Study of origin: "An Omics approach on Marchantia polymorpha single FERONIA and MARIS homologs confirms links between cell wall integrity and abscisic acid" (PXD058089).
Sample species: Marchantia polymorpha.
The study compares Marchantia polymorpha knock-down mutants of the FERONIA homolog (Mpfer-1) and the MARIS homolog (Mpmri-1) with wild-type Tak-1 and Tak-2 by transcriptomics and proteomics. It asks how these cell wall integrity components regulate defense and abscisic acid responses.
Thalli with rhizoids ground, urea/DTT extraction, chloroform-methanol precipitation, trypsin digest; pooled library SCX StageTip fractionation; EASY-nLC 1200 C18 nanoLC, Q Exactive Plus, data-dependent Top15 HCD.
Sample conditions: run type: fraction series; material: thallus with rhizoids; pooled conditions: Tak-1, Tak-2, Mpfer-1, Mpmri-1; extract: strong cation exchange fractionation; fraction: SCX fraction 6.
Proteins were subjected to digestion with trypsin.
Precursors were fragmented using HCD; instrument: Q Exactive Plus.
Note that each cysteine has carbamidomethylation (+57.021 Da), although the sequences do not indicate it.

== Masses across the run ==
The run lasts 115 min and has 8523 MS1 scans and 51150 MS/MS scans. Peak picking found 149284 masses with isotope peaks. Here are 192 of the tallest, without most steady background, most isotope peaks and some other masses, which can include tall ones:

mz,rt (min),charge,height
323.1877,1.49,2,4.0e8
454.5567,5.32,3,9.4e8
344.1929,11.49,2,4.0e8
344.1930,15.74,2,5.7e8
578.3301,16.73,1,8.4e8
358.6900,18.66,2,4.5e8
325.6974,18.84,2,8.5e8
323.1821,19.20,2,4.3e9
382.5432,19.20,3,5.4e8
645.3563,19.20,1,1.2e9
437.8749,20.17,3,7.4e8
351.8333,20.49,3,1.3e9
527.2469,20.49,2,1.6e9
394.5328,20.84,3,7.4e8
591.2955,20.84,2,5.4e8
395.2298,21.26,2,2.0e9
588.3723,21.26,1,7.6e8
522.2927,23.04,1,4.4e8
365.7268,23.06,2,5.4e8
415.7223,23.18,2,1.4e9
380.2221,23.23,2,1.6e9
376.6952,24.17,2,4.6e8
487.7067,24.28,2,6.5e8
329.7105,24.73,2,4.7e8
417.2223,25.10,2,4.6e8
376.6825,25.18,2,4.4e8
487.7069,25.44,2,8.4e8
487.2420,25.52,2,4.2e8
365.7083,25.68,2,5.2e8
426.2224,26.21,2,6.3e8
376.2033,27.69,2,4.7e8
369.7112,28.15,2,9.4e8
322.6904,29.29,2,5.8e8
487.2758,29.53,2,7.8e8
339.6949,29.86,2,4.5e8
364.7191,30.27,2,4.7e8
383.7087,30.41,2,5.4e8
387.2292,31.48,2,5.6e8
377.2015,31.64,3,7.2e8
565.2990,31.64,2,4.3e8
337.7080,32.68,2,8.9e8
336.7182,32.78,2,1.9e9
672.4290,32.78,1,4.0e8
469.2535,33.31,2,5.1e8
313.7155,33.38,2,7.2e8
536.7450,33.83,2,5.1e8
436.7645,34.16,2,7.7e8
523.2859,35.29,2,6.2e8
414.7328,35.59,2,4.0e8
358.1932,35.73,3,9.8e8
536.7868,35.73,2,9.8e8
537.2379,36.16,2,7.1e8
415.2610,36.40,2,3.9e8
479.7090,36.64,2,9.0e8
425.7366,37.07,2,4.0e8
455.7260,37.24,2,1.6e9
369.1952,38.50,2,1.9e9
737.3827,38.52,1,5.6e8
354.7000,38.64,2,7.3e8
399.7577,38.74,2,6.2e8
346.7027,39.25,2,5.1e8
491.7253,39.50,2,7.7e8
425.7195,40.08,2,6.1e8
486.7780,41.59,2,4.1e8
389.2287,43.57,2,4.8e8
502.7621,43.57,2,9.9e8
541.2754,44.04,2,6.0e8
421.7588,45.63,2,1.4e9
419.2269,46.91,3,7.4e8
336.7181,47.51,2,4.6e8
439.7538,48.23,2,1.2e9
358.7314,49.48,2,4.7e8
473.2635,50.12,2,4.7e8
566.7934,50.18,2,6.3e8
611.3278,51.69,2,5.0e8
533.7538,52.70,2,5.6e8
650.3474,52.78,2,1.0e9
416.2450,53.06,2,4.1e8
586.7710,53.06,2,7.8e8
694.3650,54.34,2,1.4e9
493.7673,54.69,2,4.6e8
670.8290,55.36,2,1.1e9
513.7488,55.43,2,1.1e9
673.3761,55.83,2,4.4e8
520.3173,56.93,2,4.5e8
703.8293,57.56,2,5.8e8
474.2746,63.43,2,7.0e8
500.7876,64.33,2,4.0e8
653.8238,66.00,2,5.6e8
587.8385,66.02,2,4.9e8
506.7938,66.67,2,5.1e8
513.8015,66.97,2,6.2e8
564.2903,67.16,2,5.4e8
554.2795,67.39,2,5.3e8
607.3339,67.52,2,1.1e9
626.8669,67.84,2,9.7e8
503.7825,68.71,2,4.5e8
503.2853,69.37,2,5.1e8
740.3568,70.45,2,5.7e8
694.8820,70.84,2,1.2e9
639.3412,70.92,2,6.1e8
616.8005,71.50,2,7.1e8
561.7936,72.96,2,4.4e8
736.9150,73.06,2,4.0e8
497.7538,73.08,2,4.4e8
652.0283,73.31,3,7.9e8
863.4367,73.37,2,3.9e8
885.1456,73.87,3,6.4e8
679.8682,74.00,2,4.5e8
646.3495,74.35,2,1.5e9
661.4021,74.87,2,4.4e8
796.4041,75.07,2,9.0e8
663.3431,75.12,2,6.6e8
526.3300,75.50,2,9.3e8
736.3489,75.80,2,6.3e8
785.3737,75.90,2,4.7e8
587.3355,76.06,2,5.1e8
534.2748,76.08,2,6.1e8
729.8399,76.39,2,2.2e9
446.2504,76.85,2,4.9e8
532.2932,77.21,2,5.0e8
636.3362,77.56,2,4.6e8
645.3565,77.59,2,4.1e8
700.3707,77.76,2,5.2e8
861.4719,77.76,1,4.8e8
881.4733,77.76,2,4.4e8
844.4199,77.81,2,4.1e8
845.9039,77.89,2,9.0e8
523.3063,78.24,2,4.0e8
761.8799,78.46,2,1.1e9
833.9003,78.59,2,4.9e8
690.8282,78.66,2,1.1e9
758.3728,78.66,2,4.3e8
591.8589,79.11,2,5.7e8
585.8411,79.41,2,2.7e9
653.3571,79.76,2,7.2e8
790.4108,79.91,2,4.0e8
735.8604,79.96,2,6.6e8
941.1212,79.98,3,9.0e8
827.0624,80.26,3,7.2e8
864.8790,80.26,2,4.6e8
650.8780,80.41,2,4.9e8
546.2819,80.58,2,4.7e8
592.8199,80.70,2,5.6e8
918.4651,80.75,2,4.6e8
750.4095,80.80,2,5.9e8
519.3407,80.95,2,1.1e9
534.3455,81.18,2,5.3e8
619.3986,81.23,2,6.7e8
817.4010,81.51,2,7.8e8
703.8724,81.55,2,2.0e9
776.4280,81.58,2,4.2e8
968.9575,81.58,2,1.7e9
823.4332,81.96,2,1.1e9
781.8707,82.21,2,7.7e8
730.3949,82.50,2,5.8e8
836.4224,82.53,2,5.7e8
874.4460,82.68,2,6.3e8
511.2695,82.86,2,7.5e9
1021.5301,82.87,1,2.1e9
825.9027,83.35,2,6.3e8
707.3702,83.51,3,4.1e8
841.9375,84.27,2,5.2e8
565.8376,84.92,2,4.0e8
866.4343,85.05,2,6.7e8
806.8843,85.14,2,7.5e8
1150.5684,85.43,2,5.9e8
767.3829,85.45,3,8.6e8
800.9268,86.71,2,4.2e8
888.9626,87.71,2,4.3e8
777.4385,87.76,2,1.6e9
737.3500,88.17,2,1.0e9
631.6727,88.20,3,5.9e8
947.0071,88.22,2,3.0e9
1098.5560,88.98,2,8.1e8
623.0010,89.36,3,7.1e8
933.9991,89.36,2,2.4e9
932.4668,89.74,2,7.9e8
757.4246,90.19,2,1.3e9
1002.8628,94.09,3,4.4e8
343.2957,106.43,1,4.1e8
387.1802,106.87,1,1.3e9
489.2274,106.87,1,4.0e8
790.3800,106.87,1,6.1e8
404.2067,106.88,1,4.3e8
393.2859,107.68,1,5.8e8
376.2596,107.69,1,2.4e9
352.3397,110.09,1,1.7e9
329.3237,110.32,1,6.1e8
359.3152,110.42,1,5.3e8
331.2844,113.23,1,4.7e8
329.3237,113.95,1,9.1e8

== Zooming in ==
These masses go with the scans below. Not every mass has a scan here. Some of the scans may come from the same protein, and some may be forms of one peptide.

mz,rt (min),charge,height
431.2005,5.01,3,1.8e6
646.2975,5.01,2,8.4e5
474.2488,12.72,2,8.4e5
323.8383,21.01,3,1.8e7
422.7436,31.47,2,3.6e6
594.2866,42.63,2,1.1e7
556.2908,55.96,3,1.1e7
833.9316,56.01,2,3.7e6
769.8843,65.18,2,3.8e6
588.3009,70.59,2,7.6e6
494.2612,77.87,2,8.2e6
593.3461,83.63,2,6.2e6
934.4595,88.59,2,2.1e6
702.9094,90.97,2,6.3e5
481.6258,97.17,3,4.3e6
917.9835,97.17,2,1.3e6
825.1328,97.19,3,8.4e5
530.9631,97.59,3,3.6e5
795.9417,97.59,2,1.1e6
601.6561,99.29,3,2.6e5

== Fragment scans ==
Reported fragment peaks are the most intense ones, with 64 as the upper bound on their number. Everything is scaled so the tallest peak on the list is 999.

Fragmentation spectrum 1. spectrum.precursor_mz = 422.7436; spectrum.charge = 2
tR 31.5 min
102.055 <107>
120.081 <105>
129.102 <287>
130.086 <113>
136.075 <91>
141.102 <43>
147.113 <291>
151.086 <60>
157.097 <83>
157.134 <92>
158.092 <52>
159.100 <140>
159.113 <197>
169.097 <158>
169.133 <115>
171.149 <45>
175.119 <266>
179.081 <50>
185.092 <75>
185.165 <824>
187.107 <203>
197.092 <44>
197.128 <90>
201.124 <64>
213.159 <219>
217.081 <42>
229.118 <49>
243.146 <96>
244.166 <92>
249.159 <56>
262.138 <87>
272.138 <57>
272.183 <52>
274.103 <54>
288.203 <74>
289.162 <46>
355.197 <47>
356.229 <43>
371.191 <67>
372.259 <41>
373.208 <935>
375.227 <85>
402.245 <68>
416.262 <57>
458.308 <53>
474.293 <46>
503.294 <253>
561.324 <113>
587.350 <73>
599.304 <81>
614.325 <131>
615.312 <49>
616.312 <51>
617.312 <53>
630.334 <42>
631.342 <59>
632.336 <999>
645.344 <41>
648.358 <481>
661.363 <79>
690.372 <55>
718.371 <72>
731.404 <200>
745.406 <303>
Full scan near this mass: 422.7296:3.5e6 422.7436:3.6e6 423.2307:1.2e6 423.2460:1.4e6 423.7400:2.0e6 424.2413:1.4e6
Ranked matches:
  VPSSVLDK, 99%
Matched peaks:
102.055 <107> n/a
120.081 <105> n/a
129.102 <287> y1-H2O
130.086 <113> y1-NH3
136.075 <91> n/a
141.102 <43> n/a
147.113 <291> y1
151.086 <60> n/a
157.097 <83> n/a
157.134 <92> n/a
158.092 <52> n/a
159.100 <140> n/a
159.113 <197> n/a
169.097 <158> n/a
169.133 <115> a2
171.149 <45> n/a
175.119 <266> n/a
179.081 <50> n/a
185.092 <75> n/a
185.165 <824> n/a
187.107 <203> n/a
197.092 <44> n/a
197.128 <90> b2
201.124 <64> n/a
213.159 <219> n/a
217.081 <42> n/a
229.118 <49> n/a
243.146 <96> n/a
244.166 <92> n/a
249.159 <56> n/a
262.138 <87> y2
272.138 <57> n/a
272.183 <52> n/a
274.103 <54> n/a
288.203 <74> n/a
289.162 <46> n/a
355.197 <47> n/a
356.229 <43> n/a
371.191 <67> b4
372.259 <41> n/a
373.208 <935> y7 2+
375.227 <85> y3
402.245 <68> n/a
416.262 <57> n/a
458.308 <53> n/a
474.293 <46> y4
503.294 <253> n/a
561.324 <113> y5
587.350 <73> n/a
599.304 <81> int. PSSVLD
614.325 <131> n/a
615.312 <49> n/a
616.312 <51> n/a
617.312 <53> n/a
630.334 <42> y6-H2O
631.342 <59> n/a
632.336 <999> n/a
645.344 <41> n/a
648.358 <481> y6
661.363 <79> n/a
690.372 <55> n/a
718.371 <72> n/a
731.404 <200> n/a
745.406 <303> y7

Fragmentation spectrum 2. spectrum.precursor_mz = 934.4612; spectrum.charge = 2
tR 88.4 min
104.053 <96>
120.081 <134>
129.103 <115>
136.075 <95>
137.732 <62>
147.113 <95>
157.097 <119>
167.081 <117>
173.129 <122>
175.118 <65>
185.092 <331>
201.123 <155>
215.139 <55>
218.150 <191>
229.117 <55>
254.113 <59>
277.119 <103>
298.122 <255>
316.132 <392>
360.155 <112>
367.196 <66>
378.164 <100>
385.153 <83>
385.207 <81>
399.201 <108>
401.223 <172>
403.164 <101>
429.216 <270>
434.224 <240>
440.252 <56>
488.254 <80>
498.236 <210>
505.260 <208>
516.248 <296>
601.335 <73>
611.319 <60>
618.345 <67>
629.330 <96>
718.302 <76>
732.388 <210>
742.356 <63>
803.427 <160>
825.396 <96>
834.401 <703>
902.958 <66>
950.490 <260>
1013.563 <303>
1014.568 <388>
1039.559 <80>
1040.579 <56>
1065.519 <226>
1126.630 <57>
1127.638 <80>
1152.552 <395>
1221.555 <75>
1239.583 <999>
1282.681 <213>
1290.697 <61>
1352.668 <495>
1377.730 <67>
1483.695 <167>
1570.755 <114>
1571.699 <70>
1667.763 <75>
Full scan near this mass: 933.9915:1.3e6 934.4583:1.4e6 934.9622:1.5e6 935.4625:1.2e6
Ranked matches:
  ISPSMLSSDFANLASEAK, 99%
Matched peaks:
104.053 <96> imm M
120.081 <134> imm F
129.103 <115> y1-H2O
136.075 <95> n/a
137.732 <62> n/a
147.113 <95> y1
157.097 <119> int. SP-CO
167.081 <117> int. SP-H2O
173.129 <122> a2
175.118 <65> n/a
185.092 <331> int. SP
201.123 <155> b2
215.139 <55> n/a
218.150 <191> y2
229.117 <55> n/a
254.113 <59> n/a
277.119 <103> n/a
298.122 <255> int. PSM-H2O
316.132 <392> int. PSM
360.155 <112> n/a
367.196 <66> b4-H2O
378.164 <100> n/a
385.153 <83> n/a
385.207 <81> b4
399.201 <108> n/a
401.223 <172> n/a
403.164 <101> int. SPSM
429.216 <270> int. PSML
434.224 <240> y4
440.252 <56> n/a
488.254 <80> a5
498.236 <210> b5-H2O
505.260 <208> y5
516.248 <296> b5
601.335 <73> a6
611.319 <60> b6-H2O
618.345 <67> y6
629.330 <96> b6
718.302 <76> n/a
732.388 <210> y7
742.356 <63> y14 2+
803.427 <160> y8
825.396 <96> y16-H2O 2+
834.401 <703> y16 2+
902.958 <66> n/a
950.490 <260> y9
1013.563 <303> n/a
1014.568 <388> n/a
1039.559 <80> n/a
1040.579 <56> n/a
1065.519 <226> y10
1126.630 <57> n/a
1127.638 <80> n/a
1152.552 <395> y11
1221.555 <75> n/a
1239.583 <999> y12
1282.681 <213> n/a
1290.697 <61> n/a
1352.668 <495> y13
1377.730 <67> n/a
1483.695 <167> y14
1570.755 <114> n/a
1571.699 <70> n/a
1667.763 <75> n/a

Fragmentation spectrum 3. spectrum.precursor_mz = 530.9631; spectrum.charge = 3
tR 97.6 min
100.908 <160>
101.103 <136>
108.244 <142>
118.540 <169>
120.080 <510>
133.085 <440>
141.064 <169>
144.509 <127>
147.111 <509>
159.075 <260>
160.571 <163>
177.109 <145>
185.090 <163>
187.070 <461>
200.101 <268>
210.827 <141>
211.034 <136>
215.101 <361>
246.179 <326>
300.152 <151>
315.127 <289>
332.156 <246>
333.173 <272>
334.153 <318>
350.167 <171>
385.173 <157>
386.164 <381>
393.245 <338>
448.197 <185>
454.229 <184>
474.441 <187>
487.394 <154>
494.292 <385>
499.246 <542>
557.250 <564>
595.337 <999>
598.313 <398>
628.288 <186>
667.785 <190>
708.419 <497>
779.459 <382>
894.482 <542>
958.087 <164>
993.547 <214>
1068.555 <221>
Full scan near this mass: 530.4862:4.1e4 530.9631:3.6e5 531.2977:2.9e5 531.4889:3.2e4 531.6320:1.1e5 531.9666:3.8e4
Ranked matches:
  ADAQLVVDALTTFVK, 99%
Matched peaks:
100.908 <160> n/a
101.103 <136> n/a
108.244 <142> n/a
118.540 <169> n/a
120.080 <510> imm F
133.085 <440> n/a
141.064 <169> n/a
144.509 <127> n/a
147.111 <509> y1
159.075 <260> a2
160.571 <163> n/a
177.109 <145> n/a
185.090 <163> n/a
187.070 <461> b2
200.101 <268> int. AQ
210.827 <141> n/a
211.034 <136> n/a
215.101 <361> int. VD
246.179 <326> y2
300.152 <151> int. DAL
315.127 <289> int. DAQ
332.156 <246> int. TTF-H2O
333.173 <272> n/a
334.153 <318> n/a
350.167 <171> int. TTF
385.173 <157> n/a
386.164 <381> b4
393.245 <338> y3
448.197 <185> n/a
454.229 <184> n/a
474.441 <187> n/a
487.394 <154> n/a
494.292 <385> y4
499.246 <542> b5
557.250 <564> n/a
595.337 <999> y5
598.313 <398> b6
628.288 <186> n/a
667.785 <190> n/a
708.419 <497> y6
779.459 <382> y7
894.482 <542> y8
958.087 <164> n/a
993.547 <214> y9
1068.555 <221> n/a

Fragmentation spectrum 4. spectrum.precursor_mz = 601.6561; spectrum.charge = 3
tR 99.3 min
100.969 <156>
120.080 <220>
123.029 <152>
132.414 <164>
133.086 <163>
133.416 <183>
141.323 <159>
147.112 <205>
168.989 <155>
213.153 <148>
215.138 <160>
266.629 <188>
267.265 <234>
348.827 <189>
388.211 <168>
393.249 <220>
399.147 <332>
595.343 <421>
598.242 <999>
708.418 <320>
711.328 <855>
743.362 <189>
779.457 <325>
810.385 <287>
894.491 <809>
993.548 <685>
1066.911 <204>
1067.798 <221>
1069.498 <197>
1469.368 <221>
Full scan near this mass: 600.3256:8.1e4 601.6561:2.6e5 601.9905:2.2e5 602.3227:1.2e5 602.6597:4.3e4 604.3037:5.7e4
Compared with scan 3, this peptide measures about 212.08 Da heavier. The peaks in common include that scan's y1, y3, y5, y6, y7, y8 and y9. Shifted by that mass: scan 3's b2 to 399.147 (b4 here), b4 to 598.242 (b6 here), b5 to 711.328 (b7 here), b6 to 810.385 (b8 here).
Ranked matches:
  PDADAQLVVDALTTFVK, 99%
Matched peaks:
100.969 <156> n/a
120.080 <220> imm F
123.029 <152> n/a
132.414 <164> n/a
133.086 <163> n/a
133.416 <183> n/a
141.323 <159> n/a
147.112 <205> y1
168.989 <155> n/a
213.153 <148> n/a
215.138 <160> int. LT
266.629 <188> n/a
267.265 <234> n/a
348.827 <189> n/a
388.211 <168> n/a
393.249 <220> y3
399.147 <332> b4
595.343 <421> y5
598.242 <999> b6
708.418 <320> y6
711.328 <855> b7
743.362 <189> n/a
779.457 <325> y7
810.385 <287> b8
894.491 <809> y8
993.548 <685> y9
1066.911 <204> n/a
1067.798 <221> n/a
1069.498 <197> n/a
1469.368 <221> n/a

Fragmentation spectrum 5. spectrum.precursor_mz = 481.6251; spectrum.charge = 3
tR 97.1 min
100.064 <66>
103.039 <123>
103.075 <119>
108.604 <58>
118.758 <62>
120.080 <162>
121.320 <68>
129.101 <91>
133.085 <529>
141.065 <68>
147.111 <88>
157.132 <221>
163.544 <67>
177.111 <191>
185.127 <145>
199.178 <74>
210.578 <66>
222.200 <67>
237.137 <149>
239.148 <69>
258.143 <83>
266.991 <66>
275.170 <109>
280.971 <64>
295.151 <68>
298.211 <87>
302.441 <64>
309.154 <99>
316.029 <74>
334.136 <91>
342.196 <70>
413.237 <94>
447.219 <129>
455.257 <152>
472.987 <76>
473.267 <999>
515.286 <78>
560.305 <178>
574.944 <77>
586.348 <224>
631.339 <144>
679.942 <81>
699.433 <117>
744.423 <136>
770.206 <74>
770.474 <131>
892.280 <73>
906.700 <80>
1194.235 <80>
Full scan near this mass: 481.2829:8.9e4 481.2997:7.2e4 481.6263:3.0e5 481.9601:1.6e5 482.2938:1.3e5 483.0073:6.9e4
Ranked matches:
  LAFDLIALIPTQK, 99%
Matched peaks:
100.064 <66> n/a
103.039 <123> n/a
103.075 <119> n/a
108.604 <58> n/a
118.758 <62> n/a
120.080 <162> imm F
121.320 <68> n/a
129.101 <91> y1-H2O
133.085 <529> n/a
141.065 <68> n/a
147.111 <88> y1
157.132 <221> a2
163.544 <67> n/a
177.111 <191> n/a
185.127 <145> b2
199.178 <74> n/a
210.578 <66> n/a
222.200 <67> n/a
237.137 <149> y4 2+
239.148 <69> n/a
258.143 <83> y2-NH3
266.991 <66> n/a
275.170 <109> y2
280.971 <64> n/a
295.151 <68> n/a
298.211 <87> int. LIA
302.441 <64> n/a
309.154 <99> n/a
316.029 <74> n/a
334.136 <91> int. AFD
342.196 <70> int. DLI
413.237 <94> int. DLIA
447.219 <129> b4
455.257 <152> y4-H2O
472.987 <76> n/a
473.267 <999> y4
515.286 <78> n/a
560.305 <178> b5
574.944 <77> n/a
586.348 <224> y5
631.339 <144> n/a
679.942 <81> n/a
699.433 <117> y6
744.423 <136> b7
770.206 <74> n/a
770.474 <131> y7
892.280 <73> n/a
906.700 <80> n/a
1194.235 <80> n/a

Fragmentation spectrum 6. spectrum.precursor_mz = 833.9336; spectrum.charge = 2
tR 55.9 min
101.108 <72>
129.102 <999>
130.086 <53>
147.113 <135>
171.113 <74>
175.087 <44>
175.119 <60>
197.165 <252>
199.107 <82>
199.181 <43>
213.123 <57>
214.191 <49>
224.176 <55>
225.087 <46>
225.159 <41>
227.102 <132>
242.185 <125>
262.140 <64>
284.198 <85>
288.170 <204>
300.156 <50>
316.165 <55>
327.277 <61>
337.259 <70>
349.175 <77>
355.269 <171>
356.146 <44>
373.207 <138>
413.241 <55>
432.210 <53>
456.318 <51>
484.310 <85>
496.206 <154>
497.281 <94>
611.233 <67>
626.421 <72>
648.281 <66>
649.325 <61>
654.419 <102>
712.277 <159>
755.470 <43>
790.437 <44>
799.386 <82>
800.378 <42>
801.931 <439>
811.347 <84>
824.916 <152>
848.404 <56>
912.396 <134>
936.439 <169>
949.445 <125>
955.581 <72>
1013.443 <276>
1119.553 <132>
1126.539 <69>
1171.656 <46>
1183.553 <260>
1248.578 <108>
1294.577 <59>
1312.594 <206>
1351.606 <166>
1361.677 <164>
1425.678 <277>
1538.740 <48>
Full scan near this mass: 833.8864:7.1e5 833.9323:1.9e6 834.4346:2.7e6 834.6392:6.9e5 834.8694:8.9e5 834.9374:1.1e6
Ranked matches:
  KIIEGLTTVTDM[+15.9949]SDK, 99%
Matched peaks:
101.108 <72> a1
129.102 <999> y1-H2O
130.086 <53> y1-NH3
147.113 <135> y1
171.113 <74> int. GL
175.087 <44> n/a
175.119 <60> n/a
197.165 <252> n/a
199.107 <82> n/a
199.181 <43> n/a
213.123 <57> n/a
214.191 <49> a2
224.176 <55> b2-H2O
225.087 <46> n/a
225.159 <41> b2-NH3
227.102 <132> n/a
242.185 <125> b2
262.140 <64> y2
284.198 <85> n/a
288.170 <204> n/a
300.156 <50> int. IEG
316.165 <55> n/a
327.277 <61> a3
337.259 <70> b3-H2O
349.175 <77> y3
355.269 <171> b3
356.146 <44> n/a
373.207 <138> int. GLTT
413.241 <55> int. IIEG
432.210 <53> y4-CH4SO
456.318 <51> a4
484.310 <85> b4
496.206 <154> y4
497.281 <94> n/a
611.233 <67> y5
626.421 <72> a6
648.281 <66> y12-NH3 2+
649.325 <61> n/a
654.419 <102> b6
712.277 <159> y6
755.470 <43> b7
790.437 <44> n/a
799.386 <82> n/a
800.378 <42> n/a
801.931 <439> precursor-CH4SO 2+
811.347 <84> y7
824.916 <152> precursor-H2O 2+
848.404 <56> y8-CH4SO
912.396 <134> y8
936.439 <169> n/a
949.445 <125> y9-CH4SO
955.581 <72> b9
1013.443 <276> y9
1119.553 <132> y11-CH4SO
1126.539 <69> y10
1171.656 <46> b11
1183.553 <260> y11
1248.578 <108> n/a
1294.577 <59> y12-H2O
1312.594 <206> y12
1351.606 <166> n/a
1361.677 <164> y13-CH4SO
1425.678 <277> y13
1538.740 <48> n/a

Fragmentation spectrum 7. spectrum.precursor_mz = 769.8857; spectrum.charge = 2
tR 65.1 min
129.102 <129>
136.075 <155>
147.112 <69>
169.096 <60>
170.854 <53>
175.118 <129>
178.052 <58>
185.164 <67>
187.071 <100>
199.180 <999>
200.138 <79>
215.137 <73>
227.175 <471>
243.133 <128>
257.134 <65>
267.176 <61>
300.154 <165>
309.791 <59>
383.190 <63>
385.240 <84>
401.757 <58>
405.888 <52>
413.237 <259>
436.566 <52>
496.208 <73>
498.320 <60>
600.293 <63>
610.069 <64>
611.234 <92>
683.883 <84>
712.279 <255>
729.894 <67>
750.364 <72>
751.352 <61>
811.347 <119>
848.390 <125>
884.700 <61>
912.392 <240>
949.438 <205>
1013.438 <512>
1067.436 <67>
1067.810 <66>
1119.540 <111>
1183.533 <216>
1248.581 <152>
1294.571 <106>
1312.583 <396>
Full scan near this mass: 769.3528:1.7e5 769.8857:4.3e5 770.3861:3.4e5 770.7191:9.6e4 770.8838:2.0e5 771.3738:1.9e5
Relative to scan 6, the neutral mass is about 128.10 Da lighter. The peaks in common include that scan's y4, y5, y6, y7, y8, y9, y11 and y12. Shifted by that mass: scan 6's b3 to 227.175 (b2 here).
Ranked matches:
  IIEGLTTVTDM[+15.9949]SDK, 99%
Matched peaks:
129.102 <129> y1-H2O
136.075 <155> n/a
147.112 <69> y1
169.096 <60> n/a
170.854 <53> n/a
175.118 <129> n/a
178.052 <58> n/a
185.164 <67> n/a
187.071 <100> int. EG
199.180 <999> a2
200.138 <79> n/a
215.137 <73> int. LT
227.175 <471> b2
243.133 <128> int. IE
257.134 <65> n/a
267.176 <61> n/a
300.154 <165> int. IEG
309.791 <59> n/a
383.190 <63> n/a
385.240 <84> a4
401.757 <58> n/a
405.888 <52> n/a
413.237 <259> b4
436.566 <52> n/a
496.208 <73> y4
498.320 <60> n/a
600.293 <63> n/a
610.069 <64> n/a
611.234 <92> y5
683.883 <84> n/a
712.279 <255> y6
729.894 <67> n/a
750.364 <72> n/a
751.352 <61> n/a
811.347 <119> y7
848.390 <125> y8-CH4SO
884.700 <61> n/a
912.392 <240> y8
949.438 <205> y9-CH4SO
1013.438 <512> y9
1067.436 <67> n/a
1067.810 <66> n/a
1119.540 <111> y11-CH4SO
1183.533 <216> y11
1248.581 <152> y12-CH4SO
1294.571 <106> y12-H2O
1312.583 <396> y12

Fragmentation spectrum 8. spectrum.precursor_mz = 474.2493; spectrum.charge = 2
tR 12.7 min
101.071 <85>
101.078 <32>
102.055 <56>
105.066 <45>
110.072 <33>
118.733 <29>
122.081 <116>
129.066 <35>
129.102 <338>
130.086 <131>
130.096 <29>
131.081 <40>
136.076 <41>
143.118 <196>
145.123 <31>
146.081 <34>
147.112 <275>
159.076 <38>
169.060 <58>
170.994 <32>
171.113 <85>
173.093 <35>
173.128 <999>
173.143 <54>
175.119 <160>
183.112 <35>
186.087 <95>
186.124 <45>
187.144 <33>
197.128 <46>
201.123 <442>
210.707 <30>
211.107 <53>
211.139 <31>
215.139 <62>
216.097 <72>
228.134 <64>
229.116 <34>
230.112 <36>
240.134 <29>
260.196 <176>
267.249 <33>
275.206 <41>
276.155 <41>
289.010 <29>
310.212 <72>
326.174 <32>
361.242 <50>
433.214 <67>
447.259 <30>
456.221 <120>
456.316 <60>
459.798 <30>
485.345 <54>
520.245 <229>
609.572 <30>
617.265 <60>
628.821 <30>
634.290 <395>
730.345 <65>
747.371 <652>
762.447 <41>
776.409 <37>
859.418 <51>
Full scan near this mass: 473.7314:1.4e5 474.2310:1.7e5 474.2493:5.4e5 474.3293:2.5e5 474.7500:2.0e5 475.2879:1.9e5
Ranked matches:
  TVLNSGNSR, 99%
Matched peaks:
101.071 <85> n/a
101.078 <32> n/a
102.055 <56> n/a
105.066 <45> n/a
110.072 <33> n/a
118.733 <29> n/a
122.081 <116> n/a
129.066 <35> n/a
129.102 <338> n/a
130.086 <131> n/a
130.096 <29> n/a
131.081 <40> n/a
136.076 <41> n/a
143.118 <196> n/a
145.123 <31> n/a
146.081 <34> n/a
147.112 <275> n/a
159.076 <38> n/a
169.060 <58> n/a
170.994 <32> n/a
171.113 <85> n/a
173.093 <35> n/a
173.128 <999> a2
173.143 <54> n/a
175.119 <160> y1
183.112 <35> b2-H2O
186.087 <95> n/a
186.124 <45> n/a
187.144 <33> n/a
197.128 <46> n/a
201.123 <442> b2
210.707 <30> n/a
211.107 <53> n/a
211.139 <31> n/a
215.139 <62> n/a
216.097 <72> n/a
228.134 <64> int. LN
229.116 <34> n/a
230.112 <36> n/a
240.134 <29> n/a
260.196 <176> n/a
267.249 <33> n/a
275.206 <41> n/a
276.155 <41> n/a
289.010 <29> n/a
310.212 <72> n/a
326.174 <32> n/a
361.242 <50> n/a
433.214 <67> y4
447.259 <30> n/a
456.221 <120> n/a
456.316 <60> n/a
459.798 <30> n/a
485.345 <54> n/a
520.245 <229> y5
609.572 <30> n/a
617.265 <60> y6-NH3
628.821 <30> n/a
634.290 <395> y6
730.345 <65> y7-NH3
747.371 <652> y7
762.447 <41> n/a
776.409 <37> n/a
859.418 <51> n/a

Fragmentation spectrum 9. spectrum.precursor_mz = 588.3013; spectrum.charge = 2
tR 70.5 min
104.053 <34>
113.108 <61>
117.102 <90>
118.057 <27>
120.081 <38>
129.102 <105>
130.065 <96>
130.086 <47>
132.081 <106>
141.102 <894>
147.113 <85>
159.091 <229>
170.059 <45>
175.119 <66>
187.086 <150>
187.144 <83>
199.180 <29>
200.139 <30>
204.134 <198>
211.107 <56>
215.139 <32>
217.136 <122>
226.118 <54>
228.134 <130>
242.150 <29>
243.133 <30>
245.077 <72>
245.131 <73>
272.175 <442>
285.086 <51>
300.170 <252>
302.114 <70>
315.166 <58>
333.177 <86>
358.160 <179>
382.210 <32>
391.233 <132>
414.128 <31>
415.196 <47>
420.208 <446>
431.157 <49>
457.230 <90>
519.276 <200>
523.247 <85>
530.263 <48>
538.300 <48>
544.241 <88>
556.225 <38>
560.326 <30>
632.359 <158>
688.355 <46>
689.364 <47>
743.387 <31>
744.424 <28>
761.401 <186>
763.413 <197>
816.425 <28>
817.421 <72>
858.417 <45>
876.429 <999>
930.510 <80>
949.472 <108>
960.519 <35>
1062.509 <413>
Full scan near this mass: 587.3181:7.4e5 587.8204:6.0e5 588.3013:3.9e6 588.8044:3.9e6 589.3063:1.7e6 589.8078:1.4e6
Ranked matches:
  IWDELVSEGK, 99%
Matched peaks:
104.053 <34> n/a
113.108 <61> n/a
117.102 <90> n/a
118.057 <27> n/a
120.081 <38> n/a
129.102 <105> y1-H2O
130.065 <96> n/a
130.086 <47> y1-NH3
132.081 <106> n/a
141.102 <894> n/a
147.113 <85> y1
159.091 <229> imm W
170.059 <45> n/a
175.119 <66> n/a
187.086 <150> n/a
187.144 <83> n/a
199.180 <29> n/a
200.139 <30> n/a
204.134 <198> y2
211.107 <56> n/a
215.139 <32> int. EL-CO
217.136 <122> n/a
226.118 <54> n/a
228.134 <130> n/a
242.150 <29> n/a
243.133 <30> int. EL
245.077 <72> int. DE
245.131 <73> n/a
272.175 <442> a2
285.086 <51> n/a
300.170 <252> b2
302.114 <70> int. WD
315.166 <58> y3-H2O
333.177 <86> y3
358.160 <179> int. DEL
382.210 <32> n/a
391.233 <132> n/a
414.128 <31> n/a
415.196 <47> b3
420.208 <446> y4
431.157 <49> int. WDE
457.230 <90> int. DELV
519.276 <200> y5
523.247 <85> y9-NH3 2+
530.263 <48> n/a
538.300 <48> n/a
544.241 <88> b4
556.225 <38> n/a
560.326 <30> n/a
632.359 <158> y6
688.355 <46> n/a
689.364 <47> n/a
743.387 <31> y7-H2O
744.424 <28> n/a
761.401 <186> y7
763.413 <197> n/a
816.425 <28> n/a
817.421 <72> n/a
858.417 <45> y8-H2O
876.429 <999> y8
930.510 <80> n/a
949.472 <108> n/a
960.519 <35> n/a
1062.509 <413> y9

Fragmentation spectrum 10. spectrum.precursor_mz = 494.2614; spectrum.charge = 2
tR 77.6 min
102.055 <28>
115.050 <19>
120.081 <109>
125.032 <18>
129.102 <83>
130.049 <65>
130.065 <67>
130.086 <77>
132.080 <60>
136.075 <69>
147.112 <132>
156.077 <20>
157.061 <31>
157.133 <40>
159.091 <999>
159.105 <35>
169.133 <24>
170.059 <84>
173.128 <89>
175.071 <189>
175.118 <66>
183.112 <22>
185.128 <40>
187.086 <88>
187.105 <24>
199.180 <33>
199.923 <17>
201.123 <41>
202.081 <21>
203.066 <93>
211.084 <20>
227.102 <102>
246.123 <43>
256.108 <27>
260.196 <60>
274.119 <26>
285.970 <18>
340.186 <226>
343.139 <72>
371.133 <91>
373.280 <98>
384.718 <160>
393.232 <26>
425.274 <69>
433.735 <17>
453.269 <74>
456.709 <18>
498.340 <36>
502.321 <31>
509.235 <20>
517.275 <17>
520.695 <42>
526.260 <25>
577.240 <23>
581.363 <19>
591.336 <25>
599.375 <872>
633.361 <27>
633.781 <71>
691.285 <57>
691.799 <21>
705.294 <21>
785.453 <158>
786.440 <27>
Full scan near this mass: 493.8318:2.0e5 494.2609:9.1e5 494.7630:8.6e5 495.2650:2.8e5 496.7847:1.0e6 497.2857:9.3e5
Ranked matches:
  DSWPELIK, 99%
Matched peaks:
102.055 <28> imm E
115.050 <19> n/a
120.081 <109> n/a
125.032 <18> n/a
129.102 <83> y1-H2O
130.049 <65> n/a
130.065 <67> n/a
130.086 <77> y1-NH3
132.080 <60> n/a
136.075 <69> n/a
147.112 <132> y1
156.077 <20> n/a
157.061 <31> n/a
157.133 <40> n/a
159.091 <999> imm W
159.105 <35> n/a
169.133 <24> n/a
170.059 <84> n/a
173.128 <89> n/a
175.071 <189> a2
175.118 <66> n/a
183.112 <22> n/a
185.128 <40> n/a
187.086 <88> n/a
187.105 <24> n/a
199.180 <33> n/a
199.923 <17> n/a
201.123 <41> n/a
202.081 <21> n/a
203.066 <93> b2
211.084 <20> n/a
227.102 <102> int. PE
246.123 <43> int. SW-CO
256.108 <27> int. SW-H2O
260.196 <60> y2
274.119 <26> int. SW
285.970 <18> n/a
340.186 <226> int. PEL
343.139 <72> n/a
371.133 <91> b3-H2O
373.280 <98> y3
384.718 <160> y6-NH3 2+
393.232 <26> y6 2+
425.274 <69> n/a
433.735 <17> n/a
453.269 <74> int. PELI
456.709 <18> n/a
498.340 <36> n/a
502.321 <31> y4
509.235 <20> n/a
517.275 <17> n/a
520.695 <42> n/a
526.260 <25> n/a
577.240 <23> n/a
581.363 <19> y5-H2O
591.336 <25> n/a
599.375 <872> y5
633.361 <27> n/a
633.781 <71> n/a
691.285 <57> n/a
691.799 <21> n/a
705.294 <21> n/a
785.453 <158> y6
786.440 <27> n/a

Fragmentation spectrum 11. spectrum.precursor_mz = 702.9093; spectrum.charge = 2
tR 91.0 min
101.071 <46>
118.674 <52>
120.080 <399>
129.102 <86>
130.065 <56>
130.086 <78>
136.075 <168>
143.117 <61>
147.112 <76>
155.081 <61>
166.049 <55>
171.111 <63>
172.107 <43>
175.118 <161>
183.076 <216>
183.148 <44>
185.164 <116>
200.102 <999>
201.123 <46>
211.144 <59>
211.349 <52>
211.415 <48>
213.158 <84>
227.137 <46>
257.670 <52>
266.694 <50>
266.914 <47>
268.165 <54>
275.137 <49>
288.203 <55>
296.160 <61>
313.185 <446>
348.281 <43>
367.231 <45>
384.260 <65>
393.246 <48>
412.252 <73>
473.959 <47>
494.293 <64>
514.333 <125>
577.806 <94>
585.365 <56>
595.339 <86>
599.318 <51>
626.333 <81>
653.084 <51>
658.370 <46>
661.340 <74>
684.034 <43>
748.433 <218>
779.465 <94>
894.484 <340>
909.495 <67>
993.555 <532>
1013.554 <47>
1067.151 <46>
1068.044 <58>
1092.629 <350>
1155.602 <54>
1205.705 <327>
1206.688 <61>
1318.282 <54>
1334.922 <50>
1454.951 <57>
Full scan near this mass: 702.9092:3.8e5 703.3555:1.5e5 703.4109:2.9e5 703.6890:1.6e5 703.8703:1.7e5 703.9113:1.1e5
Relative to scan 3, this peptide measures about 186.06 Da lighter. Recurring here: scan 3's y1, y3, y4, y5, y7, y8 and y9. Shifted by that mass: scan 3's b4 to 200.102 (b2 here), b5 to 313.185 (b3 here), b6 to 412.252 (b4 here).
Ranked matches:
  AQLVVDALTTFVK, 99%
Matched peaks:
101.071 <46> imm Q
118.674 <52> n/a
120.080 <399> imm F
129.102 <86> y1-H2O
130.065 <56> n/a
130.086 <78> y1-NH3
136.075 <168> n/a
143.117 <61> n/a
147.112 <76> y1
155.081 <61> n/a
166.049 <55> n/a
171.111 <63> n/a
172.107 <43> a2
175.118 <161> n/a
183.076 <216> b2-NH3
183.148 <44> n/a
185.164 <116> int. LV-CO
200.102 <999> b2
201.123 <46> n/a
211.144 <59> n/a
211.349 <52> n/a
211.415 <48> n/a
213.158 <84> int. LV
227.137 <46> n/a
257.670 <52> n/a
266.694 <50> n/a
266.914 <47> n/a
268.165 <54> n/a
275.137 <49> n/a
288.203 <55> n/a
296.160 <61> b3-NH3
313.185 <446> b3
348.281 <43> n/a
367.231 <45> n/a
384.260 <65> a4
393.246 <48> y3
412.252 <73> b4
473.959 <47> n/a
494.293 <64> y4
514.333 <125> n/a
577.806 <94> n/a
585.365 <56> n/a
595.339 <86> y5
599.318 <51> n/a
626.333 <81> n/a
653.084 <51> n/a
658.370 <46> n/a
661.340 <74> n/a
684.034 <43> n/a
748.433 <218> n/a
779.465 <94> y7
894.484 <340> y8
909.495 <67> n/a
993.555 <532> y9
1013.554 <47> n/a
1067.151 <46> n/a
1068.044 <58> n/a
1092.629 <350> y10
1155.602 <54> n/a
1205.705 <327> y11
1206.688 <61> n/a
1318.282 <54> n/a
1334.922 <50> n/a
1454.951 <57> n/a

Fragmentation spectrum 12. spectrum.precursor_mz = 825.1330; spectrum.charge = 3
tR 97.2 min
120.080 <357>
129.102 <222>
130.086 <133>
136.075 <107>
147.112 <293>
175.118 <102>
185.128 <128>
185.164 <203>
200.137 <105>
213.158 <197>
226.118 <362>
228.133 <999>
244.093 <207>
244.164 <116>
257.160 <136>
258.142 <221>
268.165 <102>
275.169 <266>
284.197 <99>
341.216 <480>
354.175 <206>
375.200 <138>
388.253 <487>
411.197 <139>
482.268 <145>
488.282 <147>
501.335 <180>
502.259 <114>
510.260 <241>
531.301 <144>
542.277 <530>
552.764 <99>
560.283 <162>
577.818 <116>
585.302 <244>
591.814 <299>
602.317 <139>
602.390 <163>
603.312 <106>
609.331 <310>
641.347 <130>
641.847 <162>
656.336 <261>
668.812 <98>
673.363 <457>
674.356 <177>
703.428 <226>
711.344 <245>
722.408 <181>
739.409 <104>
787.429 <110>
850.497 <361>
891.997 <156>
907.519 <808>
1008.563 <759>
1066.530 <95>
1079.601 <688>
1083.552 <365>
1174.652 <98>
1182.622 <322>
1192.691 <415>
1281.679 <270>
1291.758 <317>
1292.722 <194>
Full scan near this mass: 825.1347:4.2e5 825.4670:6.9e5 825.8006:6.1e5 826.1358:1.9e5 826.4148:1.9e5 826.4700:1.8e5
Ranked matches:
  INIFNAPQQGVVIATGFTTIIQK, 99%
Matched peaks:
120.080 <357> imm F
129.102 <222> y1-H2O
130.086 <133> y1-NH3
136.075 <107> n/a
147.112 <293> y1
175.118 <102> n/a
185.128 <128> int. IA
185.164 <203> int. VI-CO
200.137 <105> a2
213.158 <197> int. VI
226.118 <362> int. PQ
228.133 <999> b2
244.093 <207> n/a
244.164 <116> n/a
257.160 <136> y2-H2O
258.142 <221> y2-NH3
268.165 <102> n/a
275.169 <266> y2
284.197 <99> int. VIA
341.216 <480> b3
354.175 <206> int. PQQ
375.200 <138> int. NIF
388.253 <487> y3
411.197 <139> int. NAPQ
482.268 <145> n/a
488.282 <147> b4
501.335 <180> y4
502.259 <114> n/a
510.260 <241> int. PQQGV
531.301 <144> y10-H2O 2+
542.277 <530> n/a
552.764 <99> n/a
560.283 <162> n/a
577.818 <116> n/a
585.302 <244> b5-NH3
591.814 <299> n/a
602.317 <139> b5
602.390 <163> y5
603.312 <106> n/a
609.331 <310> int. PQQGVV
641.347 <130> n/a
641.847 <162> n/a
656.336 <261> b6-NH3
668.812 <98> n/a
673.363 <457> b6
674.356 <177> n/a
703.428 <226> y6
711.344 <245> n/a
722.408 <181> n/a
739.409 <104> n/a
787.429 <110> y22 3+
850.497 <361> y7
891.997 <156> y17-H2O 2+
907.519 <808> y8
1008.563 <759> y9
1066.530 <95> b10-NH3
1079.601 <688> y10
1083.552 <365> b10
1174.652 <98> n/a
1182.622 <322> b11
1192.691 <415> y11
1281.679 <270> b12
1291.758 <317> y12
1292.722 <194> n/a

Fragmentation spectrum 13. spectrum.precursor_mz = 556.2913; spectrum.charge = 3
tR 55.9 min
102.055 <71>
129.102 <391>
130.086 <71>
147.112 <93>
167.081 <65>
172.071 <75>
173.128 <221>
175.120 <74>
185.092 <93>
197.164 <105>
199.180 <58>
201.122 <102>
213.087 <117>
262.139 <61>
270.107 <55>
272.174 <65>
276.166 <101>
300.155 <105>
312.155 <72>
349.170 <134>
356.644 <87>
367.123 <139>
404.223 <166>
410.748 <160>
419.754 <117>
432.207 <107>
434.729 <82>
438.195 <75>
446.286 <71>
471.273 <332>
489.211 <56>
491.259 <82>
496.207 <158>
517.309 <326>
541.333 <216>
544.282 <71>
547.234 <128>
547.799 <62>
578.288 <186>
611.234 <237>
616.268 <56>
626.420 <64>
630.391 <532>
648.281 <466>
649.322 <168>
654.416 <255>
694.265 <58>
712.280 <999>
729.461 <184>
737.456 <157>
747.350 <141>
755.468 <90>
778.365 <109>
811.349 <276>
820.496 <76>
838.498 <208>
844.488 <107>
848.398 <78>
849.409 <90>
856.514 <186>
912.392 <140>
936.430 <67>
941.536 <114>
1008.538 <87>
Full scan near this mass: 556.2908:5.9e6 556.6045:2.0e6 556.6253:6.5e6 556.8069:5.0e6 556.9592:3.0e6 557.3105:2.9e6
The same neutral mass as scan 6, in a different charge state and at about the same time. Shared peaks include scan 6's y1, y2, y3, y4, y5, y6, y7 and y8.
Ranked matches:
  KIIEGLTTVTDM[+15.9949]SDK, 99%
Matched peaks:
102.055 <71> imm E
129.102 <391> y1-H2O
130.086 <71> y1-NH3
147.112 <93> y1
167.081 <65> n/a
172.071 <75> n/a
173.128 <221> int. TV-CO
175.120 <74> n/a
185.092 <93> n/a
197.164 <105> n/a
199.180 <58> n/a
201.122 <102> int. TV
213.087 <117> n/a
262.139 <61> y2
270.107 <55> n/a
272.174 <65> n/a
276.166 <101> n/a
300.155 <105> int. IEG
312.155 <72> n/a
349.170 <134> y3
356.644 <87> y6 2+
367.123 <139> n/a
404.223 <166> n/a
410.748 <160> n/a
419.754 <117> b8-H2O 2+
432.207 <107> y4-CH4SO
434.729 <82> n/a
438.195 <75> n/a
446.286 <71> n/a
471.273 <332> n/a
489.211 <56> n/a
491.259 <82> n/a
496.207 <158> y4
517.309 <326> n/a
541.333 <216> b5
544.282 <71> n/a
547.234 <128> y5-CH4SO
547.799 <62> n/a
578.288 <186> n/a
611.234 <237> y5
616.268 <56> n/a
626.420 <64> a6
630.391 <532> n/a
648.281 <466> y12-NH3 2+
649.322 <168> n/a
654.416 <255> b6
694.265 <58> y6-H2O
712.280 <999> y6
729.461 <184> n/a
737.456 <157> b7-H2O
747.350 <141> y7-CH4SO
755.468 <90> b7
778.365 <109> n/a
811.349 <276> y7
820.496 <76> n/a
838.498 <208> b8-H2O
844.488 <107> n/a
848.398 <78> y8-CH4SO
849.409 <90> n/a
856.514 <186> b8
912.392 <140> y8
936.430 <67> n/a
941.536 <114> n/a
1008.538 <87> n/a

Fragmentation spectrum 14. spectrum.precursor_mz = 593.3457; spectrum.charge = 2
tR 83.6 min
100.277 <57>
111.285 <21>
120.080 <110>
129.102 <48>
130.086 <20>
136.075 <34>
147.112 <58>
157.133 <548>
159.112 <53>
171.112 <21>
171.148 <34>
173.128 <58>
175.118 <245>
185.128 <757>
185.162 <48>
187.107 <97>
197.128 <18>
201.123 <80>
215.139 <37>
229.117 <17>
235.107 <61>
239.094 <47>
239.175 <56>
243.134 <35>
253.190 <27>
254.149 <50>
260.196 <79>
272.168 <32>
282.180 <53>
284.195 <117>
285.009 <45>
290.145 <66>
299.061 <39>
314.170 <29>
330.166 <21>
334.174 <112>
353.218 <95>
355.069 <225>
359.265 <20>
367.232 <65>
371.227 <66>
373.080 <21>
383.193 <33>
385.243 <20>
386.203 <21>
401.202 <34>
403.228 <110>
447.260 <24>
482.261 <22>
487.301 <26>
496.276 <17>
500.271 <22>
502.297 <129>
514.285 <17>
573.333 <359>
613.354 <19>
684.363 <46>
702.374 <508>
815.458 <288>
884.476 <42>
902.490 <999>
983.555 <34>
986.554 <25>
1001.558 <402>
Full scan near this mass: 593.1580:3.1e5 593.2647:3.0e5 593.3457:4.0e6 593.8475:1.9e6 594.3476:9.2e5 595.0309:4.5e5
Ranked matches:
  ALVSLEAVIDR, 99%
Matched peaks:
100.277 <57> n/a
111.285 <21> n/a
120.080 <110> n/a
129.102 <48> n/a
130.086 <20> n/a
136.075 <34> n/a
147.112 <58> n/a
157.133 <548> a2
159.112 <53> int. VS-CO
171.112 <21> int. AV
171.148 <34> n/a
173.128 <58> int. SL-CO
175.118 <245> y1
185.128 <757> b2
185.162 <48> n/a
187.107 <97> int. VS
197.128 <18> n/a
201.123 <80> int. SL
215.139 <37> int. LE-CO
229.117 <17> int. ID
235.107 <61> n/a
239.094 <47> n/a
239.175 <56> n/a
243.134 <35> int. LE
253.190 <27> n/a
254.149 <50> n/a
260.196 <79> n/a
272.168 <32> n/a
282.180 <53> n/a
284.195 <117> b3
285.009 <45> n/a
290.145 <66> y2
299.061 <39> n/a
314.170 <29> int. LEA
330.166 <21> int. SLE
334.174 <112> n/a
353.218 <95> b4-H2O
355.069 <225> n/a
359.265 <20> n/a
367.232 <65> n/a
371.227 <66> b4
373.080 <21> n/a
383.193 <33> n/a
385.243 <20> n/a
386.203 <21> y3-NH3
401.202 <34> int. SLEA
403.228 <110> y3
447.260 <24> n/a
482.261 <22> n/a
487.301 <26> n/a
496.276 <17> n/a
500.271 <22> n/a
502.297 <129> y4
514.285 <17> n/a
573.333 <359> y5
613.354 <19> b6
684.363 <46> y6-H2O
702.374 <508> y6
815.458 <288> y7
884.476 <42> y8-H2O
902.490 <999> y8
983.555 <34> y9-H2O
986.554 <25> n/a
1001.558 <402> y9

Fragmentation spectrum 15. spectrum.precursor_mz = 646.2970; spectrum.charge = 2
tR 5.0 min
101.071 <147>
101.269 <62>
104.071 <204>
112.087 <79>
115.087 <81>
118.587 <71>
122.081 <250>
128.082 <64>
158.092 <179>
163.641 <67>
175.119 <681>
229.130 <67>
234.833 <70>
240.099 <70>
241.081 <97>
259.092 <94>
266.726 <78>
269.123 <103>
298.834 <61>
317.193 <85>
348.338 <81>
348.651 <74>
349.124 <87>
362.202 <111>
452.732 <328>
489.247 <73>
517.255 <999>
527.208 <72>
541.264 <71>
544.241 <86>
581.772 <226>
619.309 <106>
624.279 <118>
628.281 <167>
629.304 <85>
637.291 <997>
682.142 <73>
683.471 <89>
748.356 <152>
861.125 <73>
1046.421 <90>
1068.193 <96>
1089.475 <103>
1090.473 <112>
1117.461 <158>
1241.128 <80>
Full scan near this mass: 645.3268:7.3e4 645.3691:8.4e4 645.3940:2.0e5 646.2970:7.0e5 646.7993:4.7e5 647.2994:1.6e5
Ranked matches:
  EEERENSTAAR, 99%
Matched peaks:
101.071 <147> n/a
101.269 <62> n/a
104.071 <204> n/a
112.087 <79> imm R-NH3
115.087 <81> n/a
118.587 <71> n/a
122.081 <250> n/a
128.082 <64> n/a
158.092 <179> y1-NH3
163.641 <67> n/a
175.119 <681> y1
229.130 <67> y2-NH3
234.833 <70> n/a
240.099 <70> n/a
241.081 <97> b2-H2O
259.092 <94> b2
266.726 <78> n/a
269.123 <103> n/a
298.834 <61> n/a
317.193 <85> y3
348.338 <81> n/a
348.651 <74> n/a
349.124 <87> n/a
362.202 <111> n/a
452.732 <328> y8 2+
489.247 <73> n/a
517.255 <999> y9 2+
527.208 <72> b4-NH3
541.264 <71> n/a
544.241 <86> b4
581.772 <226> y10 2+
619.309 <106> y6
624.279 <118> n/a
628.281 <167> n/a
629.304 <85> n/a
637.291 <997> precursor-H2O 2+
682.142 <73> n/a
683.471 <89> n/a
748.356 <152> y7
861.125 <73> n/a
1046.421 <90> n/a
1068.193 <96> n/a
1089.475 <103> a10
1090.473 <112> a10 isotope
1117.461 <158> b10
1241.128 <80> n/a

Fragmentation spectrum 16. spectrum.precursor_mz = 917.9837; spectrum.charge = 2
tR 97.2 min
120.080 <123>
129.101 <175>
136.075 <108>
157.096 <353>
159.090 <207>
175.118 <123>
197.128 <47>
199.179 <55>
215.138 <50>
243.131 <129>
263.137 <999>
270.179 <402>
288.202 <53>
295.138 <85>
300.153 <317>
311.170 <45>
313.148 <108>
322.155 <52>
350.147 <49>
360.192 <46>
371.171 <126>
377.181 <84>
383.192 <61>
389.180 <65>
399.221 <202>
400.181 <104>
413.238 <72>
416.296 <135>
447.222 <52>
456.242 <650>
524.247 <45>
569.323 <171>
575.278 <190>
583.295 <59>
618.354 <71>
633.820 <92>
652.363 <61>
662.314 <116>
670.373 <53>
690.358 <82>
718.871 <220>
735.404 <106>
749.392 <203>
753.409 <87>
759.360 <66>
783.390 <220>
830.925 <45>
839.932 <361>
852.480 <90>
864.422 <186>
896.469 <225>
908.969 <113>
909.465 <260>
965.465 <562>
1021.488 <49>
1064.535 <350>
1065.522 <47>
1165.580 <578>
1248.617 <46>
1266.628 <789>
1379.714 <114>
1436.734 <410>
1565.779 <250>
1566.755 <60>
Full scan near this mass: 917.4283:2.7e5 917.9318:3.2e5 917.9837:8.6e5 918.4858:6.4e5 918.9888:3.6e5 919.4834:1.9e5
Ranked matches:
  [+43.0058]-IIEGLTTVTDMSDKLR, 90%
Matched peaks:
120.080 <123> n/a
129.101 <175> a1
136.075 <108> n/a
157.096 <353> b1
159.090 <207> n/a
175.118 <123> y1
197.128 <47> int. LT-H2O
199.179 <55> n/a
215.138 <50> int. LT
243.131 <129> int. IE
263.137 <999> n/a
270.179 <402> b2
288.202 <53> y2
295.138 <85> n/a
300.153 <317> int. IEG
311.170 <45> n/a
313.148 <108> n/a
322.155 <52> n/a
350.147 <49> n/a
360.192 <46> n/a
371.171 <126> n/a
377.181 <84> n/a
383.192 <61> n/a
389.180 <65> n/a
399.221 <202> b3
400.181 <104> n/a
413.238 <72> int. IEGL
416.296 <135> y3
447.222 <52> n/a
456.242 <650> b4
524.247 <45> n/a
569.323 <171> b5
575.278 <190> n/a
583.295 <59> y10 2+
618.354 <71> y5
633.820 <92> y11 2+
652.363 <61> b6-H2O
662.314 <116> n/a
670.373 <53> b6
690.358 <82> y12 2+
718.871 <220> y13 2+
735.404 <106> n/a
749.392 <203> y6
753.409 <87> b7-H2O
759.360 <66> n/a
783.390 <220> y14 2+
830.925 <45> b15 2+
839.932 <361> y15 2+
852.480 <90> b8-H2O
864.422 <186> y7
896.469 <225> n/a
908.969 <113> precursor-H2O 2+
909.465 <260> precursor-NH3 2+
965.465 <562> y8
1021.488 <49> n/a
1064.535 <350> y9
1065.522 <47> n/a
1165.580 <578> y10
1248.617 <46> y11-H2O
1266.628 <789> y11
1379.714 <114> y12
1436.734 <410> y13
1565.779 <250> y14
1566.755 <60> n/a

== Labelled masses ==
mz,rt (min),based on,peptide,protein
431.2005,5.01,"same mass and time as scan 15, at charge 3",EEERENSTAAR,GYF domain-containing protein (A0A2R6XI92)
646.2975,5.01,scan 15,EEERENSTAAR,GYF domain-containing protein (A0A2R6XI92)
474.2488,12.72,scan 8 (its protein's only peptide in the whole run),TVLNSGNSR,protein-serine/threonine phosphatase (A0A176WK43) (rests on one peptide)
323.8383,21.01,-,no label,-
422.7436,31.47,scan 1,VPSSVLDK,Uncharacterized protein (A0A176WRR7)
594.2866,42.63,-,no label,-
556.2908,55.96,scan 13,KIIEGLTTVTDM[+15.9949]SDK,Uncharacterized protein (A0A2R6WC40)
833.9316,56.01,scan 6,KIIEGLTTVTDM[+15.9949]SDK,Uncharacterized protein (A0A2R6WC40)
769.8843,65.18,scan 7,IIEGLTTVTDM[+15.9949]SDK,Uncharacterized protein (A0A2R6WC40)
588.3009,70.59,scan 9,IWDELVSEGK,Uncharacterized protein (A0A176WRR7)
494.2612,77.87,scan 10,DSWPELIK,ribulose-phosphate 3-epimerase (A0A176WCC3)
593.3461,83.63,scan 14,ALVSLEAVIDR,Uncharacterized protein (A0A2R6WC40)
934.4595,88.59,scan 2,ISPSMLSSDFANLASEAK,ribulose-phosphate 3-epimerase (A0A176WCC3)
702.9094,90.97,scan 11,AQLVVDALTTFVK,Uncharacterized protein (A0A2R6WC40)
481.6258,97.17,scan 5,LAFDLIALIPTQK,Uncharacterized protein (A0A2R6WC40)
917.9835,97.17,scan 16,[+43.0058]-IIEGLTTVTDMSDKLR,Uncharacterized protein (A0A2R6WC40)
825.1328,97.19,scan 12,INIFNAPQQGVVIATGFTTIIQK,Uncharacterized protein (A0A2R6WC40)
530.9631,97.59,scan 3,ADAQLVVDALTTFVK,Uncharacterized protein (A0A2R6WC40)
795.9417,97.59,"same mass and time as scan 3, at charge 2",ADAQLVVDALTTFVK,Uncharacterized protein (A0A2R6WC40)
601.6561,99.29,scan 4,PDADAQLVVDALTTFVK,Uncharacterized protein (A0A2R6WC40)

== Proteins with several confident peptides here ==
- Scans 1 and 9: 2 peptides of Uncharacterized protein (AXG93_593s1300, A0A176WRR7). These scans cover residues 203-210 and 283-292 of its 409 residues.
- Scans 2 and 10: 2 peptides of ribulose-phosphate 3-epimerase (AXG93_3964s1060, A0A176WCC3). These scans cover residues 13-30 and 110-117 of its 242 residues.
- Scans 3, 4, 5, 6, 7, 11, 12, 13, 14 and 16: 9 peptides of Uncharacterized protein (MARPO_0112s0050, A0A2R6WC40). These scans cover residues 274-290, 318-341, 381-397 and 739-761 of its 1076 residues.